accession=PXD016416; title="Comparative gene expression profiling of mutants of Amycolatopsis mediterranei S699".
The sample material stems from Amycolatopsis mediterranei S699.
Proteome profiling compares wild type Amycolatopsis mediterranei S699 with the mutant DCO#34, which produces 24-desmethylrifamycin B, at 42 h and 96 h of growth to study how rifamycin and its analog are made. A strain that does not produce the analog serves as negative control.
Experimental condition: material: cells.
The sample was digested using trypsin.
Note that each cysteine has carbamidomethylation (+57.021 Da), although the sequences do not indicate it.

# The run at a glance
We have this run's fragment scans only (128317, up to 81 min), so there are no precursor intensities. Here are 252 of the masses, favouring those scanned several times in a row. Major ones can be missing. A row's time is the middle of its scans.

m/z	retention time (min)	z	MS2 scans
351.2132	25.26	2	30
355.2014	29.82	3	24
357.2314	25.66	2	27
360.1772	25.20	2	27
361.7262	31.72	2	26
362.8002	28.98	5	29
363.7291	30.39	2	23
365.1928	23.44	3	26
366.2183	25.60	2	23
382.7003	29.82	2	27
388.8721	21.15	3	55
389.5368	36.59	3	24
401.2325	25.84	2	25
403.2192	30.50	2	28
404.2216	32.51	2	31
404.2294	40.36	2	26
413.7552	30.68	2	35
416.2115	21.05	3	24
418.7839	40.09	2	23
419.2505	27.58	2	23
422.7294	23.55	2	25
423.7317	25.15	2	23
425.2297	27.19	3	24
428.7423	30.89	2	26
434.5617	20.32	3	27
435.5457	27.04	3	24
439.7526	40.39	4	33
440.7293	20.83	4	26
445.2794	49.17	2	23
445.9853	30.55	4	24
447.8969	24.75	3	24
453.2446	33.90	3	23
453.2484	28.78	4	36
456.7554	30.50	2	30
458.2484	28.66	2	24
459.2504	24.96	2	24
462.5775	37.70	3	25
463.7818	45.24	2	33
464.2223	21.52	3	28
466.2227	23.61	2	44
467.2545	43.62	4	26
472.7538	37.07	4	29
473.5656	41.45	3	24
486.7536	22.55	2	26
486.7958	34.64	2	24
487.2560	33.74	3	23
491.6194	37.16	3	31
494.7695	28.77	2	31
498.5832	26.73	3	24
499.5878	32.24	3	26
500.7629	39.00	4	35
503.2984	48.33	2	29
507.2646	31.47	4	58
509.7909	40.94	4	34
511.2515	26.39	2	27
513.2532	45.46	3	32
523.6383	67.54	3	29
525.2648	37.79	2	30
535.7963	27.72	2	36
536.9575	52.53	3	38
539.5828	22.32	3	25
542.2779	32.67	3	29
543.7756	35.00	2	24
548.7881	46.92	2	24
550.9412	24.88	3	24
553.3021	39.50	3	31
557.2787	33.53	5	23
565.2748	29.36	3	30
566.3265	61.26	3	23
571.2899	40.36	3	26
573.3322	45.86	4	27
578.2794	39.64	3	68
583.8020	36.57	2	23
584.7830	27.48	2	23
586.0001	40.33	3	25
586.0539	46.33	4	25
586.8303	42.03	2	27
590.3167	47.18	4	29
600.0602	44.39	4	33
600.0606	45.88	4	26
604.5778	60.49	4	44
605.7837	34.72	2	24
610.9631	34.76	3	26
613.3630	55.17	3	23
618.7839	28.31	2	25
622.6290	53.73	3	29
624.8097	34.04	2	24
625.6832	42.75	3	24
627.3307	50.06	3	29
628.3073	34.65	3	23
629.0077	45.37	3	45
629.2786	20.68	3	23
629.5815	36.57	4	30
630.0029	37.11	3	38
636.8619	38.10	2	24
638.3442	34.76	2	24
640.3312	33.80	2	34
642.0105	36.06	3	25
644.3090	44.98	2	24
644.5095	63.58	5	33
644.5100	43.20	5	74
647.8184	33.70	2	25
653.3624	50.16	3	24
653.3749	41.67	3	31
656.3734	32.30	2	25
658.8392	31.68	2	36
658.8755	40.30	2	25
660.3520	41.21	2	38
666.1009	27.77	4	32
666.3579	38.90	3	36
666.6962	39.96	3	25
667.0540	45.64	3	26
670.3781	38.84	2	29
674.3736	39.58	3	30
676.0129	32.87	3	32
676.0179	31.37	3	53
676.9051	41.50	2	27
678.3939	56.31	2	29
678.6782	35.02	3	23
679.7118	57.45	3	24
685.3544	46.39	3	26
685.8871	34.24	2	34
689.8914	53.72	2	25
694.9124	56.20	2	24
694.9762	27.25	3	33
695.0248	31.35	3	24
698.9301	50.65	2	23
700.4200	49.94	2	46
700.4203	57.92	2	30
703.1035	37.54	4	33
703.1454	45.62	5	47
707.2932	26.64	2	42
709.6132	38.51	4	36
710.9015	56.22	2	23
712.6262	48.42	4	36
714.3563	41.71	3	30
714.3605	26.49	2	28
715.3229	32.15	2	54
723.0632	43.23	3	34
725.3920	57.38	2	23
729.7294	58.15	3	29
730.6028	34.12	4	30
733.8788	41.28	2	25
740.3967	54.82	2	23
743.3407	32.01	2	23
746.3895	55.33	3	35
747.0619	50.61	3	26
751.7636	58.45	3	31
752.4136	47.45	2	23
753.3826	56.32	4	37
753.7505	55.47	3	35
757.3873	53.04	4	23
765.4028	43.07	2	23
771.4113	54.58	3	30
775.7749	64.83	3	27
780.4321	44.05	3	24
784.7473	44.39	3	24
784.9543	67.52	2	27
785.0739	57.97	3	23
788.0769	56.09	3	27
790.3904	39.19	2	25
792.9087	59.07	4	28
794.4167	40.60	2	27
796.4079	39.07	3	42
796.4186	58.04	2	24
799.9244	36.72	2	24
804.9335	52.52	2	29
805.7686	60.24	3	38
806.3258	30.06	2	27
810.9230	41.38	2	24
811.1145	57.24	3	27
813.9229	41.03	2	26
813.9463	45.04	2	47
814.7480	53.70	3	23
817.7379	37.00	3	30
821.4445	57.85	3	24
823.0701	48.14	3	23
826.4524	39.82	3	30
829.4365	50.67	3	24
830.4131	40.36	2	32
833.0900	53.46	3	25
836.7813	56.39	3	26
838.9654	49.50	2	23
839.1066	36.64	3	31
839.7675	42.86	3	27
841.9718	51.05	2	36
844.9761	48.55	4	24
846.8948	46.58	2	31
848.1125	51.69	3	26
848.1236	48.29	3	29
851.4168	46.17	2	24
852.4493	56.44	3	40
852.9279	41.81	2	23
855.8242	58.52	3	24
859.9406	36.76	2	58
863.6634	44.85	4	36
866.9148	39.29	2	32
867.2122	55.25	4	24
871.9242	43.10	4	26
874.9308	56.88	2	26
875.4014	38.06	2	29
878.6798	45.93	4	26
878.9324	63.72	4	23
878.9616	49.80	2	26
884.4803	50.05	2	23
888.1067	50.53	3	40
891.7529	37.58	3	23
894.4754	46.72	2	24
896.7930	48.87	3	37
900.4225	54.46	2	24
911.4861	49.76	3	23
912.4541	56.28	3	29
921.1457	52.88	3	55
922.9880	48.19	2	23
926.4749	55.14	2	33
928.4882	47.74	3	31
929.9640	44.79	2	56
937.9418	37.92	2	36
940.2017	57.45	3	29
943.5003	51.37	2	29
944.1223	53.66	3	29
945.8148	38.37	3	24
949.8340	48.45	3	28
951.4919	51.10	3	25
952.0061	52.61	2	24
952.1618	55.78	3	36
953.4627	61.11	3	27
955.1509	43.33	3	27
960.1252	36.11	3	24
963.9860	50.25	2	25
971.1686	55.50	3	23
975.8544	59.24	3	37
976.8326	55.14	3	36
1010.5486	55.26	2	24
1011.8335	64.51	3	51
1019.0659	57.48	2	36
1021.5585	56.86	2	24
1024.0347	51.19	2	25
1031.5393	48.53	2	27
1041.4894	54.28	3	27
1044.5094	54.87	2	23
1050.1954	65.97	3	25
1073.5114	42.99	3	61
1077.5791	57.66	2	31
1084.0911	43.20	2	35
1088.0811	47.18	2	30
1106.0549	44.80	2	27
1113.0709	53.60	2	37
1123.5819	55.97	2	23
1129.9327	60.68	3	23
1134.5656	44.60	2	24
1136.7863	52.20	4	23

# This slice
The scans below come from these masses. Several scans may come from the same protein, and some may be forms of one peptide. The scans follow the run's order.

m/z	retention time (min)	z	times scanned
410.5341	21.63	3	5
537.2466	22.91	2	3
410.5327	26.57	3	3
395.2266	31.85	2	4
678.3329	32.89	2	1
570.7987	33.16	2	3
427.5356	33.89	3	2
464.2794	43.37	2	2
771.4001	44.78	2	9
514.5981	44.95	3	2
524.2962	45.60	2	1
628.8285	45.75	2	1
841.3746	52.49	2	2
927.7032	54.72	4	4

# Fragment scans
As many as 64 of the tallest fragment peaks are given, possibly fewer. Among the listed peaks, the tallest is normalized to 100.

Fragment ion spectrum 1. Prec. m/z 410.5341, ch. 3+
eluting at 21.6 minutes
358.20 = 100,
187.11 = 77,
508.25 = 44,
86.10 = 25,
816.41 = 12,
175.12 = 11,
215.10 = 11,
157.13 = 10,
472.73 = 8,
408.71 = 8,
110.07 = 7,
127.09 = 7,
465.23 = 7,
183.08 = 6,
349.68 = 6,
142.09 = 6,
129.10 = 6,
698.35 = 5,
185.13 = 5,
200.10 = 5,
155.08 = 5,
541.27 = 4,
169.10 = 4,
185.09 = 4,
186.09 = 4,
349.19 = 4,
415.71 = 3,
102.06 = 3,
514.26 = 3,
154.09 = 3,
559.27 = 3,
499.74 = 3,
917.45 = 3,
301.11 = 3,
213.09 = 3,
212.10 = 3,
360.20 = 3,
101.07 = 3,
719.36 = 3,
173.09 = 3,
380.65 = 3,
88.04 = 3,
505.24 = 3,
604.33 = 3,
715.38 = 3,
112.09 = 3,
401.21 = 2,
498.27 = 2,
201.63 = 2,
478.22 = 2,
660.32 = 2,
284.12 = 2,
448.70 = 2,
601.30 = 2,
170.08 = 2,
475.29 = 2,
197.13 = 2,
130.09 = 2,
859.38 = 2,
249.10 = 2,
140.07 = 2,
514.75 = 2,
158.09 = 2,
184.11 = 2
Marked peaks:
| m/z | ion |
|---|---|
| 358.20 | y6++ |
| 187.11 | a2 |
| 508.25 | y9++ |
| 175.12 | y1 |
| 215.10 | b2 |
| 472.73 | y8++ |
| 349.68 | y6-NH3++ |
| 698.35 | y6-NH3 |
| 185.09 | int. PS |
| 186.09 | int. AN |
| 349.19 | y6-H2O++ |
| 415.71 | y7++ |
| 102.06 | imm(E) |
| 301.11 | int. AND |
| 213.09 | int. DP |
| 88.04 | a1 |
| 715.38 | y6 |
| 112.09 | imm(R-NH3) |
| 201.63 | y3++ |
| 601.30 | y5-NH3 |
| 158.09 | y1-NH3 |
What it could be:
- DVANDPSEARR 99%
Further peaks fit a co-eluting peptide: LAQTPDEAKEK [z=3] - b2 185.13, y4 475.29, y5 604.33, y6 719.36, y7 816.41, y8 917.45

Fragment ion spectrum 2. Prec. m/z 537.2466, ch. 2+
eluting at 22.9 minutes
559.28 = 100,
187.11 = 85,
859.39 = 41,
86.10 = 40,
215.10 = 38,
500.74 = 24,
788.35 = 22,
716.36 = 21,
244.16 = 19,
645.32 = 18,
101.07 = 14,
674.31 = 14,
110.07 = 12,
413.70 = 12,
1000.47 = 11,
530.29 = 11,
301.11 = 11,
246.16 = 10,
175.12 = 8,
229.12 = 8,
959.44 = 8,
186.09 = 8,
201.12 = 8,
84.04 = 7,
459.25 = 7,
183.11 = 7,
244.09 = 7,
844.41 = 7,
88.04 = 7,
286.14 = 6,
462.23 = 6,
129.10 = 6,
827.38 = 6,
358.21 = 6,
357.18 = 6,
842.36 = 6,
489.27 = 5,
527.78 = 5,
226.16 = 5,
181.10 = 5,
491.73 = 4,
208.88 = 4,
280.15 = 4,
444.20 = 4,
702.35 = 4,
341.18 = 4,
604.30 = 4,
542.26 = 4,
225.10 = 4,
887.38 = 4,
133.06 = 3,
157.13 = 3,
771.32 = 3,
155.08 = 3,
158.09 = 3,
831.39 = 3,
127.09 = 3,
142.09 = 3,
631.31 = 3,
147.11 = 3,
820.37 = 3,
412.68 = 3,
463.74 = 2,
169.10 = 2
Compared with scan 1, the neutral mass is about 156.10 Da lighter. Shared peaks include that scan's b2 and y1. Shifted by that mass, divided by the ion's charge: scan 1's y6 to 559.28 (y5 here), y6++ to 280.15 (y5++ here).
Marked peaks:
| m/z | ion |
|---|---|
| 559.28 | y5 |
| 187.11 | a2 |
| 859.39 | y8 |
| 215.10 | b2 |
| 788.35 | y7 |
| 674.31 | y6 |
| 301.11 | int. AND |
| 246.16 | y2 |
| 175.12 | y1 |
| 186.09 | int. AN |
| 84.04 | imm(E-H2O) |
| 88.04 | a1 |
| 286.14 | b3 |
| 462.23 | y4 |
| 842.36 | y8-NH3 |
| 280.15 | y5++ |
| 542.26 | y5-NH3 |
| 771.32 | y7-NH3 |
| 158.09 | y1-NH3 |
What it could be:
- DVANDPSEAR 99%
Further peaks fit a co-eluting peptide: LDQADATNPK [z=2] - y1 147.11, b2 229.12, y2 244.16, b3 357.18, y3 358.21, y4 459.25, y5 530.29, y6 645.32, y7 716.36, y8 844.41, y9 959.44

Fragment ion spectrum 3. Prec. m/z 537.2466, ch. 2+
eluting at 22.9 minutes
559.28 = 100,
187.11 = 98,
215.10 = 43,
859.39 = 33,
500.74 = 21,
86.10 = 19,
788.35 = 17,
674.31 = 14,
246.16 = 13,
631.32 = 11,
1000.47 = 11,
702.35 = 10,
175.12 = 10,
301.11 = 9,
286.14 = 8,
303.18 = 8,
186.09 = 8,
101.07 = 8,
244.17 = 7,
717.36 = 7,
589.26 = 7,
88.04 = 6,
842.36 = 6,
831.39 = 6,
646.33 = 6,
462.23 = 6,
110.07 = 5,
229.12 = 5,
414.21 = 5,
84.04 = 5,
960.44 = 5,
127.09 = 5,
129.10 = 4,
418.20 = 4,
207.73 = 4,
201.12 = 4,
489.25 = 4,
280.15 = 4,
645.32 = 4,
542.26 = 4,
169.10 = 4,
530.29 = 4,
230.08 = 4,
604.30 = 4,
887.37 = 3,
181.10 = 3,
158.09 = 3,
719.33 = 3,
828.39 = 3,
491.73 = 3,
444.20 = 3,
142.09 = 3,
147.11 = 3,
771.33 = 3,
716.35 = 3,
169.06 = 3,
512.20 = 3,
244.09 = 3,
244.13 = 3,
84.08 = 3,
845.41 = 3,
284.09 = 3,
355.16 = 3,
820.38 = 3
The same precursor as scan 2 and at about the same time. Recurring here: scan 2's y1, y2, y4, y5, y5++, y6, y7 and y8.
Marked peaks:
| m/z | ion |
|---|---|
| 559.28 | y5 |
| 187.11 | a2 |
| 215.10 | b2 |
| 859.39 | y8 |
| 788.35 | y7 |
| 674.31 | y6 |
| 246.16 | y2 |
| 175.12 | y1 |
| 301.11 | int. AND |
| 286.14 | b3 |
| 186.09 | int. AN |
| 88.04 | a1 |
| 842.36 | y8-NH3 |
| 462.23 | y4 |
| 84.04 | imm(E-H2O) |
| 280.15 | y5++ |
| 542.26 | y5-NH3 |
| 230.08 | int. ND |
| 158.09 | y1-NH3 |
| 771.33 | y7-NH3 |
What it could be:
- DVANDPSEAR 99%

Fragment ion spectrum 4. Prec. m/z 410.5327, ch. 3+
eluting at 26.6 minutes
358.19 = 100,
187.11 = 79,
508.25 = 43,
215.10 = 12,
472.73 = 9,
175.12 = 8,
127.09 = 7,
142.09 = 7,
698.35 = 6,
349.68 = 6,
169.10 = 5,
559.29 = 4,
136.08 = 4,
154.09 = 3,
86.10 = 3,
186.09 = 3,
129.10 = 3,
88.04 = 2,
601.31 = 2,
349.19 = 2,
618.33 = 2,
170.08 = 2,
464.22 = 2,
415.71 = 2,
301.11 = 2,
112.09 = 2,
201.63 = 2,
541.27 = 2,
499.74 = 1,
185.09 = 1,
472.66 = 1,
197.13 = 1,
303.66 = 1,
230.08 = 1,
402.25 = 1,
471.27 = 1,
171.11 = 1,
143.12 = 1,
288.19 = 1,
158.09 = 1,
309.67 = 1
The same precursor as scan 1, but 5 min later. The peaks in common include that scan's b2, y1, y3++, y6++, y7++, y8++ and y9++.
Marked peaks:
| m/z | ion |
|---|---|
| 358.19 | y6++ |
| 187.11 | a2 |
| 508.25 | y9++ |
| 215.10 | b2 |
| 472.73 | y8++ |
| 175.12 | y1 |
| 698.35 | y6-NH3 |
| 349.68 | y6-NH3++ |
| 186.09 | int. AN |
| 88.04 | a1 |
| 601.31 | y5-NH3 |
| 349.19 | y6-H2O++ |
| 618.33 | y5 |
| 464.22 | y8-NH3++ |
| 415.71 | y7++ |
| 301.11 | int. AND |
| 112.09 | imm(R-NH3) |
| 201.63 | y3++ |
| 541.27 | int. PSEAR |
| 499.74 | y9-NH3++ |
| 185.09 | int. PS |
| 230.08 | int. ND |
| 402.25 | y3 |
| 171.11 | int. VA |
| 143.12 | int. VA-CO |
| 158.09 | y1-NH3 |
| 309.67 | y5++ |
What it could be:
- DVANDPSEARR 99%

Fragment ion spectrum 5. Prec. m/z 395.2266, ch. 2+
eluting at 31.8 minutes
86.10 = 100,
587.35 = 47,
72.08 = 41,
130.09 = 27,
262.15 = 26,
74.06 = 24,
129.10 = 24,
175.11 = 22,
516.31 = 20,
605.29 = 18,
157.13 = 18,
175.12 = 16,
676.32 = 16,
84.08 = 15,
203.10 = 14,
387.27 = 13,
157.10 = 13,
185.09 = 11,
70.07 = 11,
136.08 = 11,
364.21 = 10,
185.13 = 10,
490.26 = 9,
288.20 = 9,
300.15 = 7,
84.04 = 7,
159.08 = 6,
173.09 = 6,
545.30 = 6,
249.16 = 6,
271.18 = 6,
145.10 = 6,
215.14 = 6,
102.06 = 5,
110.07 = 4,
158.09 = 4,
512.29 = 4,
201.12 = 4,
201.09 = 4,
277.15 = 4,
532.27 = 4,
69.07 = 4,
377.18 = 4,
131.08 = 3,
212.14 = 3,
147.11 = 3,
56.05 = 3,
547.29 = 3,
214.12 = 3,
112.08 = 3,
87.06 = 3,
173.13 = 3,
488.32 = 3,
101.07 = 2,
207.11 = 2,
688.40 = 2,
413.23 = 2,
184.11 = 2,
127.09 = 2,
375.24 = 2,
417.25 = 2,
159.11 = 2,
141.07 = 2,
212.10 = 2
Marked peaks:
| m/z | ion |
|---|---|
| 86.10 | imm(L/I) |
| 587.35 | y5 |
| 72.08 | imm(V) |
| 74.06 | a1 |
| 175.11 | a2 |
| 516.31 | y4 |
| 175.12 | y1 |
| 203.10 | b2 |
| 387.27 | y3 |
| 185.09 | b2-H2O |
| 288.20 | y2 |
| 300.15 | int. AEV |
| 84.04 | imm(E-H2O) |
| 173.09 | int. TA |
| 271.18 | y2-NH3 |
| 145.10 | int. TA-CO |
| 102.06 | imm(E) |
| 158.09 | y1-NH3 |
| 201.09 | int. AE |
| 688.40 | y6 |
What it could be:
- TTAEVLR 99%

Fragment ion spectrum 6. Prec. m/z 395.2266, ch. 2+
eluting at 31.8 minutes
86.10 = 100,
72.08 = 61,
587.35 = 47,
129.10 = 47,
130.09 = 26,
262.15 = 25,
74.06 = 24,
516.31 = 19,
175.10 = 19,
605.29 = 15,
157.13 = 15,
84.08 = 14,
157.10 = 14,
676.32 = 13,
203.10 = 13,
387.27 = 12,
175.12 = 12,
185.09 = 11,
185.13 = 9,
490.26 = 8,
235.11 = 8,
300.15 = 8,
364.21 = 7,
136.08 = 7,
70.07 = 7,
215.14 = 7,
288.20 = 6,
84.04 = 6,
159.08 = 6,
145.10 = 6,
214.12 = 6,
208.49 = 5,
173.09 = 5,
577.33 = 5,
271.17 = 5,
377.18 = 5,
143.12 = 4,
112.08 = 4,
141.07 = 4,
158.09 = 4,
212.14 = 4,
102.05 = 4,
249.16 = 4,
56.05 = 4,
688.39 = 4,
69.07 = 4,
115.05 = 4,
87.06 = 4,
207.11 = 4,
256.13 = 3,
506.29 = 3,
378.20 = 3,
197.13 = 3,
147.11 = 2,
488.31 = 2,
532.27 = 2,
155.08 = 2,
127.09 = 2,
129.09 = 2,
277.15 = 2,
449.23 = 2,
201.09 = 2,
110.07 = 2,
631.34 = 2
The same precursor as scan 5 and at about the same time. Recurring here: scan 5's b2, y1, y2, y3, y4, y5 and y6.
Marked peaks:
| m/z | ion |
|---|---|
| 86.10 | imm(L/I) |
| 72.08 | imm(V) |
| 587.35 | y5 |
| 74.06 | a1 |
| 516.31 | y4 |
| 203.10 | b2 |
| 387.27 | y3 |
| 175.12 | y1 |
| 185.09 | b2-H2O |
| 300.15 | int. AEV |
| 288.20 | y2 |
| 84.04 | imm(E-H2O) |
| 145.10 | int. TA-CO |
| 173.09 | int. TA |
| 271.17 | y2-NH3 |
| 158.09 | y1-NH3 |
| 102.05 | imm(E) |
| 688.39 | y6 |
| 256.13 | b3-H2O |
| 155.08 | int. TA-H2O |
| 201.09 | int. AE |
What it could be:
- TTAEVLR 99%

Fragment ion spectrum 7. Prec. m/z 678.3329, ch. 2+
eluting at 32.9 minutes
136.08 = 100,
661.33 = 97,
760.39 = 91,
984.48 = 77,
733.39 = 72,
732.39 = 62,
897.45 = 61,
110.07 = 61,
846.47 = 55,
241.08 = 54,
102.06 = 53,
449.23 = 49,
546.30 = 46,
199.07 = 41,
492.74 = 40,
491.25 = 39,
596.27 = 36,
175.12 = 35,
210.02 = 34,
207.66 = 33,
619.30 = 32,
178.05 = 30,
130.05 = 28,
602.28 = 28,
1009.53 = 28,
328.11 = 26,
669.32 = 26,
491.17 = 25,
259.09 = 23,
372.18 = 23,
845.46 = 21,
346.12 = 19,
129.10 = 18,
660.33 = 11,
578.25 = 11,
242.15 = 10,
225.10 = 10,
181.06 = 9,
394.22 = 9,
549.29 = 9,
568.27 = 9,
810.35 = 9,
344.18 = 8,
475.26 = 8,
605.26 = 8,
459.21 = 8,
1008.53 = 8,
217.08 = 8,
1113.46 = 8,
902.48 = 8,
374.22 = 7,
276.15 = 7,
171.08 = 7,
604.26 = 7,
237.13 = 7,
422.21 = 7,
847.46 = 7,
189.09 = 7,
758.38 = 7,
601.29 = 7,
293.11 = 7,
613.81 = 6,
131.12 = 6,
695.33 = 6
Marked peaks:
| m/z | ion |
|---|---|
| 661.33 | y7 |
| 760.39 | y8 |
| 984.48 | y10 |
| 897.45 | y9 |
| 110.07 | imm(H) |
| 241.08 | b2-H2O |
| 102.06 | a1 |
| 449.23 | y9++ |
| 546.30 | y6 |
| 492.74 | y10++ |
| 596.27 | b5 |
| 175.12 | y1 |
| 130.05 | b1 |
| 669.32 | prec-H2O++ |
| 259.09 | b2 |
| 372.18 | b3 |
| 578.25 | b5-H2O |
| 225.10 | int. SH |
| 549.29 | y11++ |
| 568.27 | a5 |
| 810.35 | b7 |
| 344.18 | a3 |
| 475.26 | y5 |
| 459.21 | b4 |
| 374.22 | y4 |
| 237.13 | int. HV |
| 613.81 | y12++ |
| 695.33 | b6 |
What it could be:
- [Acetyl]-SELSHVDATGAAR 99%
Further peaks fit a co-eluting peptide: ESEYLLQSQEK [z=2] - b2 217.08, y2 276.15, b3 346.12, y4 491.25, y5 619.30, y6 732.39, y7 845.46, y8 1008.53

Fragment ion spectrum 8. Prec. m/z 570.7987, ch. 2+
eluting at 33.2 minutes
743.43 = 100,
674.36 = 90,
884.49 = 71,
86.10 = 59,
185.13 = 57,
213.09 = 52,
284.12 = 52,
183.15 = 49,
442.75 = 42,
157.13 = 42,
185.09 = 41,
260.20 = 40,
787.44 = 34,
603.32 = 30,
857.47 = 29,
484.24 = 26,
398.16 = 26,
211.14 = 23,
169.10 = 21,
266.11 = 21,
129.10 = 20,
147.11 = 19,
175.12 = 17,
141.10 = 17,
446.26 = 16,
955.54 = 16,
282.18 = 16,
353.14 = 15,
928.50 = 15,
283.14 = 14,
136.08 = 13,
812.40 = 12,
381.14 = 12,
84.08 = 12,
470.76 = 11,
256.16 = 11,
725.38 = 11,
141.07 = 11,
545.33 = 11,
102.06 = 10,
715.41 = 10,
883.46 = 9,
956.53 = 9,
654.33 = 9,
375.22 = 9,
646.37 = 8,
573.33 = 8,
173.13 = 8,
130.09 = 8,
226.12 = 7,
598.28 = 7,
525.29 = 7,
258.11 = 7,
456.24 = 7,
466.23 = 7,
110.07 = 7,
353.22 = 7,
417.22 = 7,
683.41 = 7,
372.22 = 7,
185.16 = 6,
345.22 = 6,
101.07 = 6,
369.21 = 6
Marked peaks:
| m/z | ion |
|---|---|
| 743.43 | y7 |
| 86.10 | imm(L/I) |
| 213.09 | b2 |
| 284.12 | b3 |
| 185.09 | a2 |
| 260.20 | y2 |
| 857.47 | y8 |
| 484.24 | int. PTVAD |
| 398.16 | b4 |
| 266.11 | b3-H2O |
| 129.10 | y1-H2O |
| 147.11 | y1 |
| 446.26 | y4 |
| 928.50 | y9 |
| 283.14 | int. PAN |
| 381.14 | b4-NH3 |
| 84.08 | imm(K-NH3) |
| 545.33 | y5 |
| 375.22 | y3 |
| 646.37 | y6 |
| 130.09 | y1-NH3 |
| 456.24 | y9-NH3++ |
| 372.22 | y7++ |
| 369.21 | int. PTVA |
What it could be:
- DPANPTVADLK 99%

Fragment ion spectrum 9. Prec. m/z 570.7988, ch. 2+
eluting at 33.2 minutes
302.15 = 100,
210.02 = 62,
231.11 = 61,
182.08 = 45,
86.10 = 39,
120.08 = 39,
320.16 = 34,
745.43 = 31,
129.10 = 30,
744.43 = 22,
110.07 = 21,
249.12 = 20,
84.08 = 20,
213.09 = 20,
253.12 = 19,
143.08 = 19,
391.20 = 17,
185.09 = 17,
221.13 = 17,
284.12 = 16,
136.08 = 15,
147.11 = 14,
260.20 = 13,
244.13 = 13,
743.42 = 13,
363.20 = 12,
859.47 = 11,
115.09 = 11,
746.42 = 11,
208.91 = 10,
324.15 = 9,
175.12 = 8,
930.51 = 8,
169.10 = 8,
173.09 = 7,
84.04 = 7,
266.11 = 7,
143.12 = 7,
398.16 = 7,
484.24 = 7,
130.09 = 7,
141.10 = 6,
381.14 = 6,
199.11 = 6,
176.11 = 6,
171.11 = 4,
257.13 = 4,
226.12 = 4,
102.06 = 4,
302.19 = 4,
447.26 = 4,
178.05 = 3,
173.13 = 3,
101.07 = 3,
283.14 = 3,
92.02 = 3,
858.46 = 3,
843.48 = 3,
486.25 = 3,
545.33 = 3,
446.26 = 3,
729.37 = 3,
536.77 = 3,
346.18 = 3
The same precursor as scan 8 and at about the same time. Recurring here: scan 8's b2, b3, b4, y1, y2, y4, y5 and y7.
Marked peaks:
| m/z | ion |
|---|---|
| 86.10 | imm(L/I) |
| 129.10 | y1-H2O |
| 84.08 | imm(K-NH3) |
| 213.09 | b2 |
| 185.09 | a2 |
| 284.12 | b3 |
| 147.11 | y1 |
| 260.20 | y2 |
| 743.42 | y7 |
| 266.11 | b3-H2O |
| 398.16 | b4 |
| 130.09 | y1-NH3 |
| 381.14 | b4-NH3 |
| 545.33 | y5 |
| 446.26 | y4 |
What it could be:
- DPANPTVADLK 99%

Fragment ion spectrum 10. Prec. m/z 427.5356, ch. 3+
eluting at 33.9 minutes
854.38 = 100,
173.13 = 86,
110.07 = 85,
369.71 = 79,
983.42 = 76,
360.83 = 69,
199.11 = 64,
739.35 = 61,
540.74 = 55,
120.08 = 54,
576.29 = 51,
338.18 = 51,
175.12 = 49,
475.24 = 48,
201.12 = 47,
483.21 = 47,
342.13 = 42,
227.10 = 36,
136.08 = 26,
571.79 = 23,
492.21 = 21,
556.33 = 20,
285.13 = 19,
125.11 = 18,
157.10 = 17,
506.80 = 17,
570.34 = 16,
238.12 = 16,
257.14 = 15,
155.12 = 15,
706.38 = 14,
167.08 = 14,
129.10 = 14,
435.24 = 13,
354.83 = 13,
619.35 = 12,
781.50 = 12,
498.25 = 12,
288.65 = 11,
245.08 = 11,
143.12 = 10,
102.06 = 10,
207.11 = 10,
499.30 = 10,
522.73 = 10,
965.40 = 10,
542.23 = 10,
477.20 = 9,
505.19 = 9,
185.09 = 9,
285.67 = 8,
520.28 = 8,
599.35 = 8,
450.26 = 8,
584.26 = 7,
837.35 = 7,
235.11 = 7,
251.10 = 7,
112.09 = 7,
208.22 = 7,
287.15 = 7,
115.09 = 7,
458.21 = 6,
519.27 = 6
Marked peaks:
| m/z | ion |
|---|---|
| 854.38 | y6 |
| 173.13 | a2 |
| 110.07 | imm(H) |
| 983.42 | y7 |
| 360.83 | y8+++ |
| 199.11 | int. PE-CO |
| 739.35 | y5 |
| 540.74 | y8++ |
| 576.29 | y4 |
| 338.18 | y2 |
| 175.12 | y1 |
| 475.24 | y3 |
| 201.12 | b2 |
| 483.21 | y7-H2O++ |
| 342.13 | int. PED |
| 227.10 | int. PE |
| 136.08 | imm(Y) |
| 492.21 | y7++ |
| 157.10 | int. SP-CO |
| 238.12 | y3++ |
| 167.08 | int. SP-H2O |
| 288.65 | y4++ |
| 245.08 | int. ED |
| 102.06 | imm(E) |
| 965.40 | y7-H2O |
| 505.19 | int. PEDY |
| 185.09 | int. SP |
| 584.26 | y9++ |
| 837.35 | y6-NH3 |
| 112.09 | imm(R-NH3) |
| 458.21 | y3-NH3 |
What it could be:
- LSPEDYTHYR 99%

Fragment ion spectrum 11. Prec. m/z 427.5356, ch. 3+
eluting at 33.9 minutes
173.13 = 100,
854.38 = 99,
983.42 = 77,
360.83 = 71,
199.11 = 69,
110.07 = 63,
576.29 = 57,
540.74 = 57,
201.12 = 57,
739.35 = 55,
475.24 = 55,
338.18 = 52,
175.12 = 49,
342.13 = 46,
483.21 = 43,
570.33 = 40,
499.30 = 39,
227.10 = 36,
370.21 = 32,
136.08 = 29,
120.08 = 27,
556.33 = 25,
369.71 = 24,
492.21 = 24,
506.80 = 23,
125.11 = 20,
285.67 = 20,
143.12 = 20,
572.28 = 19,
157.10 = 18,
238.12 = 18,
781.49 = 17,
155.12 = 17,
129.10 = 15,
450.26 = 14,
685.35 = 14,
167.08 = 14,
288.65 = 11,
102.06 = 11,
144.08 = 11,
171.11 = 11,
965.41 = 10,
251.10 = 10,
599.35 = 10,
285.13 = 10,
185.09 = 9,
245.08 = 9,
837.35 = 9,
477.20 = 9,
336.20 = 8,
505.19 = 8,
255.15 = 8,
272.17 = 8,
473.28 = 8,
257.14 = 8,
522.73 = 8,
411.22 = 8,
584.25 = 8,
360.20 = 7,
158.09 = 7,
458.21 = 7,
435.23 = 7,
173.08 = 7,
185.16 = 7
The same precursor as scan 10 and at about the same time. The peaks in common include that scan's y4++, y5, y6, y7, y7++, y8++, y8+++ and y9++.
Marked peaks:
| m/z | ion |
|---|---|
| 173.13 | a2 |
| 854.38 | y6 |
| 983.42 | y7 |
| 360.83 | y8+++ |
| 199.11 | int. PE-CO |
| 110.07 | imm(H) |
| 576.29 | y4 |
| 540.74 | y8++ |
| 201.12 | b2 |
| 739.35 | y5 |
| 475.24 | y3 |
| 338.18 | y2 |
| 175.12 | y1 |
| 342.13 | int. PED |
| 483.21 | y7-H2O++ |
| 227.10 | int. PE |
| 136.08 | imm(Y) |
| 492.21 | y7++ |
| 157.10 | int. SP-CO |
| 238.12 | y3++ |
| 167.08 | int. SP-H2O |
| 288.65 | y4++ |
| 102.06 | imm(E) |
| 965.41 | y7-H2O |
| 185.09 | int. SP |
| 245.08 | int. ED |
| 837.35 | y6-NH3 |
| 505.19 | int. PEDY |
| 584.25 | y9++ |
| 158.09 | y1-NH3 |
| 458.21 | y3-NH3 |
What it could be:
- LSPEDYTHYR 99%

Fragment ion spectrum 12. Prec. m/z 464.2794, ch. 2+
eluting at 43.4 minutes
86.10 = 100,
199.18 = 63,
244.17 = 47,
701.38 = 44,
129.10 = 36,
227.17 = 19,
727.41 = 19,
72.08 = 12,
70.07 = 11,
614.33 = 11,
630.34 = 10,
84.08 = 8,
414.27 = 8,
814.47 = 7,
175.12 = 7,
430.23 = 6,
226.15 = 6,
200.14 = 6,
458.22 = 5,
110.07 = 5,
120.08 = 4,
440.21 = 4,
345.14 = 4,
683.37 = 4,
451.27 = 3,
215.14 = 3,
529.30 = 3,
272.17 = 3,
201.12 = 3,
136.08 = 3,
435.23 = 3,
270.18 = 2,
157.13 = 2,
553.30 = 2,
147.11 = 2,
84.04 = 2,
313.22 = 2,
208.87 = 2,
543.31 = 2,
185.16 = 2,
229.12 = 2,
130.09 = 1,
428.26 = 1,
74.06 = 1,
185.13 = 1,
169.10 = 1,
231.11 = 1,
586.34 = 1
Marked peaks:
| m/z | ion |
|---|---|
| 86.10 | imm(L/I) |
| 199.18 | a2 |
| 244.17 | y2 |
| 701.38 | y7 |
| 129.10 | y1-H2O |
| 227.17 | b2 |
| 70.07 | imm(P) |
| 630.34 | y6 |
| 84.08 | imm(K-NH3) |
| 414.27 | y4 |
| 814.47 | y8 |
| 226.15 | y2-H2O |
| 345.14 | int. ATDG |
| 683.37 | y7-H2O |
| 529.30 | y5 |
| 157.13 | int. LA-CO |
| 553.30 | b6-H2O |
| 147.11 | y1 |
| 130.09 | y1-NH3 |
| 74.06 | imm(T) |
| 185.13 | int. LA |
What it could be:
- LLATDGLPK 99%
Further peaks fit a co-eluting peptide: AKLYYLR [z=2] - y1 175.12, b2 200.14, b3 313.22, y3 451.27, y4 614.33, y5 727.41

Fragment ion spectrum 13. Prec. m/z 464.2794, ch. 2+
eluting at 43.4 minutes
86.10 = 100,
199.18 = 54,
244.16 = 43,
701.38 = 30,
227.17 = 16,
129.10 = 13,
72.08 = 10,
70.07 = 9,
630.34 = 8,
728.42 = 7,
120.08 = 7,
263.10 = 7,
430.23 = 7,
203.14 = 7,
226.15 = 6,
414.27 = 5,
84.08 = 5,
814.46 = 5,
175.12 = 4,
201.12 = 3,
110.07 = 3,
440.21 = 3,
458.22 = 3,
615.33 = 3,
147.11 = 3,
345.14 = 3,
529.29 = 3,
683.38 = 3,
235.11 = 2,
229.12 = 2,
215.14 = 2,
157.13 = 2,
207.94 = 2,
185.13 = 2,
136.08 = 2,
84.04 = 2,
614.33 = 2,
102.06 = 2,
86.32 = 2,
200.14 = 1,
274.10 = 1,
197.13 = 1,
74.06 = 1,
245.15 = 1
Same precursor as scan 12 and at about the same time. Recurring here: scan 12's b2, y1, y2, y4, y5, y6, y7 and y8.
Marked peaks:
| m/z | ion |
|---|---|
| 86.10 | imm(L/I) |
| 199.18 | a2 |
| 244.16 | y2 |
| 701.38 | y7 |
| 227.17 | b2 |
| 129.10 | y1-H2O |
| 70.07 | imm(P) |
| 630.34 | y6 |
| 226.15 | y2-H2O |
| 414.27 | y4 |
| 84.08 | imm(K-NH3) |
| 814.46 | y8 |
| 147.11 | y1 |
| 345.14 | int. ATDG |
| 529.29 | y5 |
| 157.13 | int. LA-CO |
| 185.13 | int. LA |
| 274.10 | int. TDG |
| 74.06 | imm(T) |
What it could be:
- LLATDGLPK 99%

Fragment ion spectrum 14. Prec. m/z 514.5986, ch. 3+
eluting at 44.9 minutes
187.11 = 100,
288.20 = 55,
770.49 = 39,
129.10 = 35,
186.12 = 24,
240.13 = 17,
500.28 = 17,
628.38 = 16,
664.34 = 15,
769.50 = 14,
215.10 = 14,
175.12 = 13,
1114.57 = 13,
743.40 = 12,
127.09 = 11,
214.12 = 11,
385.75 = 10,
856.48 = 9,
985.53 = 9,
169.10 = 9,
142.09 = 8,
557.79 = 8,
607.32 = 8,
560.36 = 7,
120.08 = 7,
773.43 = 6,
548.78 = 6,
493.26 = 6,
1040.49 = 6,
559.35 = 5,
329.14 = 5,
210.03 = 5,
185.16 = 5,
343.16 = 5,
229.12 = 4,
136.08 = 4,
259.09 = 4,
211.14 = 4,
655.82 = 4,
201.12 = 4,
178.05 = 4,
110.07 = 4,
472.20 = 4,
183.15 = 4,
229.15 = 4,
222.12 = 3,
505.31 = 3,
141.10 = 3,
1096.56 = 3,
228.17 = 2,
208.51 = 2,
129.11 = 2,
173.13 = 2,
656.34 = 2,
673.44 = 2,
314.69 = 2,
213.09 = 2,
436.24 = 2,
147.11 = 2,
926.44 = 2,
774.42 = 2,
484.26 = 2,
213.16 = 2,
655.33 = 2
Marked peaks:
| m/z | ion |
|---|---|
| 187.11 | a2 |
| 288.20 | y2 |
| 186.12 | int. VN-CO |
| 500.28 | y4 |
| 628.38 | y5 |
| 664.34 | y11++ |
| 215.10 | b2 |
| 175.12 | y1 |
| 1114.57 | y9 |
| 743.40 | y6 |
| 214.12 | int. VN |
| 856.48 | y7 |
| 985.53 | y8 |
| 557.79 | y9++ |
| 607.32 | y10++ |
| 548.78 | y9-H2O++ |
| 493.26 | y8++ |
| 329.14 | b3 |
| 343.16 | int. NVE |
| 229.12 | int. VE |
| 259.09 | int. EE |
| 201.12 | int. VE-CO |
| 472.20 | int. NVEE |
| 1096.56 | y9-H2O |
| 129.11 | imm(R) |
| 314.69 | y5++ |
| 213.09 | int. PD |
| 484.26 | y8-H2O++ |
What it could be:
- DVNVEELDKPDLR 99%

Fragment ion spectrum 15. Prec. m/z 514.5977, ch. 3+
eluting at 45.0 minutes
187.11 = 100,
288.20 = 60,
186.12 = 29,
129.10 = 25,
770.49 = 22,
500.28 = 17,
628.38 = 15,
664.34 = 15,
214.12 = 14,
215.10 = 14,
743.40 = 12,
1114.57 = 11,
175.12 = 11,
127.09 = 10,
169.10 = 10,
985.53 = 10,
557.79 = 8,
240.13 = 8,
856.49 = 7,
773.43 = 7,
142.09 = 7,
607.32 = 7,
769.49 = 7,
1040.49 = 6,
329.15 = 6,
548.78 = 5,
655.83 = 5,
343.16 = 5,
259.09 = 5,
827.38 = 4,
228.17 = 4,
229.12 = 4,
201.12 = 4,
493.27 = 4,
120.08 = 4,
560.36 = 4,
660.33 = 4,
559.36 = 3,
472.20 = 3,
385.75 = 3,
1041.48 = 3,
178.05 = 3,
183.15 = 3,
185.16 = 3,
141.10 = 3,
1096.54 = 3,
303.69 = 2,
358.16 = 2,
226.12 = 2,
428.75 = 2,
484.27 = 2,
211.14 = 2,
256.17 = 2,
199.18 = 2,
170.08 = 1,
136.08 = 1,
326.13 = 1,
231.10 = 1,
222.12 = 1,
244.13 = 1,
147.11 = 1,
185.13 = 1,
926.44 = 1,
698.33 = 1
Same precursor as scan 14 and at about the same time. The peaks in common include that scan's y6, y7, y8, y8++, y9, y9++, y10++ and y11++.
Marked peaks:
| m/z | ion |
|---|---|
| 187.11 | a2 |
| 288.20 | y2 |
| 186.12 | int. VN-CO |
| 500.28 | y4 |
| 628.38 | y5 |
| 664.34 | y11++ |
| 214.12 | int. VN |
| 215.10 | b2 |
| 743.40 | y6 |
| 1114.57 | y9 |
| 175.12 | y1 |
| 985.53 | y8 |
| 557.79 | y9++ |
| 856.49 | y7 |
| 607.32 | y10++ |
| 329.15 | b3 |
| 548.78 | y9-H2O++ |
| 655.83 | y11-NH3++ |
| 343.16 | int. NVE |
| 259.09 | int. EE |
| 229.12 | int. VE |
| 201.12 | int. VE-CO |
| 493.27 | y8++ |
| 472.20 | int. NVEE |
| 358.16 | int. VEE |
| 428.75 | y7++ |
| 484.27 | y8-H2O++ |
| 231.10 | int. EE-CO |
| 244.13 | int. DK |
What it could be:
- DVNVEELDKPDLR 99%

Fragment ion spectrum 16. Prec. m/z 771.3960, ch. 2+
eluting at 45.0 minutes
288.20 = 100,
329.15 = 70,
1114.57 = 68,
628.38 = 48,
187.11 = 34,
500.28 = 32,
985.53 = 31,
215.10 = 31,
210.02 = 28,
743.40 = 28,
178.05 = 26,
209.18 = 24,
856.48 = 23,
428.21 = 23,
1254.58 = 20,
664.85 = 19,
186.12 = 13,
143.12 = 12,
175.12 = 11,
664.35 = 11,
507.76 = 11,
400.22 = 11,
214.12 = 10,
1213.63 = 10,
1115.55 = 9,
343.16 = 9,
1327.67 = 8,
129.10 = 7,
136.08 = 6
The same neutral mass as scan 14, at another charge and at about the same time. Shared peaks include that scan's y2, y4, y5, y6, y7, y8, y9 and y11++.
Marked peaks:
| m/z | ion |
|---|---|
| 288.20 | y2 |
| 329.15 | b3 |
| 1114.57 | y9 |
| 628.38 | y5 |
| 187.11 | a2 |
| 500.28 | y4 |
| 985.53 | y8 |
| 215.10 | b2 |
| 743.40 | y6 |
| 856.48 | y7 |
| 428.21 | b4 |
| 1254.58 | b11 |
| 186.12 | int. VN-CO |
| 175.12 | y1 |
| 664.35 | y11++ |
| 400.22 | a4 |
| 214.12 | int. VN |
| 1213.63 | y10 |
| 343.16 | int. NVE |
| 1327.67 | y11 |
What it could be:
- DVNVEELDKPDLR 99%

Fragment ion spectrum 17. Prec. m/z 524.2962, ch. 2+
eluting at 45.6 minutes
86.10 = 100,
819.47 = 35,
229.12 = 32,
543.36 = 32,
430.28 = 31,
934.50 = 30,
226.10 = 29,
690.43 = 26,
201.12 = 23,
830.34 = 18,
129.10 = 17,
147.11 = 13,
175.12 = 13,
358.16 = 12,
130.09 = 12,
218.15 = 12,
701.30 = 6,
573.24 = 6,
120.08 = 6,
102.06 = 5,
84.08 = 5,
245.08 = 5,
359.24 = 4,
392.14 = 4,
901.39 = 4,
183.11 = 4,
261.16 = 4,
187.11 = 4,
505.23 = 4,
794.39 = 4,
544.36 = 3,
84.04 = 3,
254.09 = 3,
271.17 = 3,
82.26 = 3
Marked peaks:
| m/z | ion |
|---|---|
| 86.10 | imm(L/I) |
| 819.47 | y7 |
| 229.12 | b2 |
| 543.36 | y5 |
| 430.28 | y4 |
| 934.50 | y8 |
| 690.43 | y6 |
| 201.12 | a2 |
| 175.12 | y1 |
| 358.16 | b3 |
| 120.08 | imm(F) |
| 102.06 | imm(E) |
| 245.08 | int. DE |
| 359.24 | y3 |
| 392.14 | int. DEF |
| 261.16 | int. FI |
| 84.04 | imm(E-H2O) |
| 271.17 | y2-NH3 |
What it could be:
- IDEFIAALR 99%

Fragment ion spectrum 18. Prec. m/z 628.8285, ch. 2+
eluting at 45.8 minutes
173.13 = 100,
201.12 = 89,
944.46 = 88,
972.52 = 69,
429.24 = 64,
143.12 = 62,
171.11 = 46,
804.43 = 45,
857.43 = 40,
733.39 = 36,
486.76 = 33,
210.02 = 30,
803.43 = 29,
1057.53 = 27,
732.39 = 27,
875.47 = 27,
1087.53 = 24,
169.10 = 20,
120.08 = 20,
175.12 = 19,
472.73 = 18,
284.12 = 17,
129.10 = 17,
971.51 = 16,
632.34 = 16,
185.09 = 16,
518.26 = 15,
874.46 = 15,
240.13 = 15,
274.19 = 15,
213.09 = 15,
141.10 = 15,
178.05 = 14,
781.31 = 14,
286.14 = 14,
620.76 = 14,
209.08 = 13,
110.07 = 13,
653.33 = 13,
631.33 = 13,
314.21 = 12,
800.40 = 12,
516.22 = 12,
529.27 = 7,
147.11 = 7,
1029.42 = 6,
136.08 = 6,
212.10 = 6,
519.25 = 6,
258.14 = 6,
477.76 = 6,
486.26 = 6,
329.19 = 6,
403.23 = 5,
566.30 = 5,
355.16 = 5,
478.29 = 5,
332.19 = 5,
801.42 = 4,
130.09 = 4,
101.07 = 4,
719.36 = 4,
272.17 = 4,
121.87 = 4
Marked peaks:
| m/z | ion |
|---|---|
| 143.12 | a2 |
| 171.11 | b2 |
| 857.43 | y8-NH3 |
| 803.43 | y7 |
| 732.39 | y6 |
| 175.12 | y1 |
| 284.12 | int. DPA |
| 971.51 | y9 |
| 518.26 | y4 |
| 874.46 | y8 |
| 240.13 | int. PAA |
| 274.19 | y2 |
| 286.14 | b3 |
| 631.33 | y5 |
| 258.14 | a3 |
| 486.26 | y9++ |
| 403.23 | y3 |
| 355.16 | int. DPAA |
What it could be:
- AVDPAATLDEVR 99%

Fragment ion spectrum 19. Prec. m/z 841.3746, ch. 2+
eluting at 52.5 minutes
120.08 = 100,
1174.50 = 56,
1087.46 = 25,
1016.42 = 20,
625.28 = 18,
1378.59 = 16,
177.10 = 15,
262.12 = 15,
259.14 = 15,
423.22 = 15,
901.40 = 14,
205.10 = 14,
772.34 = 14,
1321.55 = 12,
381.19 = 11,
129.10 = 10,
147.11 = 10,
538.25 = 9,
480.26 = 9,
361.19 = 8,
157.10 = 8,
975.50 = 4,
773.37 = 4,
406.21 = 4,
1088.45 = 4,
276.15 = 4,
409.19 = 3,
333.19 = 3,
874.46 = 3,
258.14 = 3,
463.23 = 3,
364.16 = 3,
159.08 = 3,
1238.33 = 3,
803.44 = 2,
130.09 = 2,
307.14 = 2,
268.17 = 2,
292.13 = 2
Marked peaks:
| m/z | ion |
|---|---|
| 120.08 | imm(F) |
| 1174.50 | y10 |
| 1087.46 | y9 |
| 1016.42 | y8 |
| 625.28 | y5 |
| 1378.59 | y12 |
| 177.10 | int. GF-CO |
| 262.12 | int. GFG |
| 423.22 | y3 |
| 901.40 | y7 |
| 205.10 | int. GF |
| 772.34 | y6 |
| 1321.55 | y11 |
| 129.10 | a2 |
| 147.11 | y1 |
| 538.25 | y4 |
| 361.19 | b4 |
| 157.10 | b2 |
| 276.15 | y2 |
| 409.19 | int. GFGF |
| 333.19 | a4 |
| 258.14 | y2-H2O |
| 159.08 | int. SA |
| 130.09 | y1-NH3 |
What it could be:
- VGFGFSADEFSDFEK 99%

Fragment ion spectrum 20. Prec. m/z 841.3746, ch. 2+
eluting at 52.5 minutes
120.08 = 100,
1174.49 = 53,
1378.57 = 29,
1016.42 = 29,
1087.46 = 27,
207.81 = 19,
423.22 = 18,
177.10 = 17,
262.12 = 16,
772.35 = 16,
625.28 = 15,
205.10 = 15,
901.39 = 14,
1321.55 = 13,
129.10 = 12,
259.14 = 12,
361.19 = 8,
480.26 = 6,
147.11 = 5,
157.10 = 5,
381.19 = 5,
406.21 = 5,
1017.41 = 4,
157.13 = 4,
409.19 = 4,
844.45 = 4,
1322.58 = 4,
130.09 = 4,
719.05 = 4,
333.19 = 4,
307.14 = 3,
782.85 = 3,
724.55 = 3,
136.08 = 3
Same precursor as scan 19 and at about the same time. The peaks in common include scan 19's y5, y6, y7, y8, y9, y10, y11 and y12.
Marked peaks:
| m/z | ion |
|---|---|
| 120.08 | imm(F) |
| 1174.49 | y10 |
| 1378.57 | y12 |
| 1016.42 | y8 |
| 1087.46 | y9 |
| 423.22 | y3 |
| 177.10 | int. GF-CO |
| 262.12 | int. GFG |
| 772.35 | y6 |
| 625.28 | y5 |
| 205.10 | int. GF |
| 901.39 | y7 |
| 1321.55 | y11 |
| 129.10 | a2 |
| 361.19 | b4 |
| 147.11 | y1 |
| 157.10 | b2 |
| 130.09 | y1-NH3 |
| 333.19 | a4 |
What it could be:
- VGFGFSADEFSDFEK 99%

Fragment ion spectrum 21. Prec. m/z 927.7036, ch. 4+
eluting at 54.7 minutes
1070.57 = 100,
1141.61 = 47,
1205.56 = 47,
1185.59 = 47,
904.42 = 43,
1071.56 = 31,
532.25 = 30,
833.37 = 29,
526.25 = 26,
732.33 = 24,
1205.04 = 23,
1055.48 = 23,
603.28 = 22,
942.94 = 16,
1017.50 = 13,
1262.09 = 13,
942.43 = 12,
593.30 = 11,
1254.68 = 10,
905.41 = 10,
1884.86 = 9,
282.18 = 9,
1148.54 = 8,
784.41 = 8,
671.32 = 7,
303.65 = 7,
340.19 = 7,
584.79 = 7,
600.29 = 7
Marked peaks: nothing assigned
What it could be: no peptide assigned
Seems to contain ions of: IFWDNAYAVHHLTDAEPELADLPALATEAGNADR [z=4] - y5 532.25, y6 603.28, y7 732.33, y8 833.37, y10 1017.50, y12 1185.59

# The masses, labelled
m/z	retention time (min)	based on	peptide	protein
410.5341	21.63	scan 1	DVANDPSEARR	Bacterial EndoU nuclease domain-containing protein (A0A9R0UF80)
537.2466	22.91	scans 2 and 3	DVANDPSEAR	Bacterial EndoU nuclease domain-containing protein (A0A9R0UF80)
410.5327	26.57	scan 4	DVANDPSEARR	Bacterial EndoU nuclease domain-containing protein (A0A9R0UF80)
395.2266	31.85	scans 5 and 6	TTAEVLR	moaC
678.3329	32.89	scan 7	[Acetyl]-SELSHVDATGAAR	moaC
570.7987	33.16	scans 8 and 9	DPANPTVADLK	Bacterial EndoU nuclease domain-containing protein (A0A9R0UF80)
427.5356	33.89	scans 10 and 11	LSPEDYTHYR	Bacterial EndoU nuclease domain-containing protein (A0A9R0UF80)
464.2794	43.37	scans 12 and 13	LLATDGLPK	moaC
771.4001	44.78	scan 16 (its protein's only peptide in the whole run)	DVNVEELDKPDLR	Uncharacterized protein (A0A9R0U7B3) (rests on one peptide)
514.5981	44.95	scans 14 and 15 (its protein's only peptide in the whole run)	DVNVEELDKPDLR	Uncharacterized protein (A0A9R0U7B3) (rests on one peptide)
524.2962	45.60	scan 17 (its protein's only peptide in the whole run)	IDEFIAALR	DUF3105 domain-containing protein (A0A9R0P531) (rests on one peptide)
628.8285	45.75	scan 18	AVDPAATLDEVR	moaC
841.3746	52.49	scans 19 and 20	VGFGFSADEFSDFEK	Bacterial EndoU nuclease domain-containing protein (A0A9R0UF80)
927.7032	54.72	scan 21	unknown	-

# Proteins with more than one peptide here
- Scans 1, 2, 3, 4, 8, 9, 10, 11, 19 and 20: 5 peptides of Bacterial EndoU nuclease domain-containing protein (RAM_47430, A0A9R0UF80). These scans cover residues 32-42, 90-100, 119-128 and 150-164 of its 192 residues.
- Scans 5, 6, 7, 12, 13 and 18: 4 peptides of Cyclic pyranopterin monophosphate synthase (moaC, A0A9R0P6Q7). These scans cover residues 2-14, 36-51 and 130-141 of its 156 residues.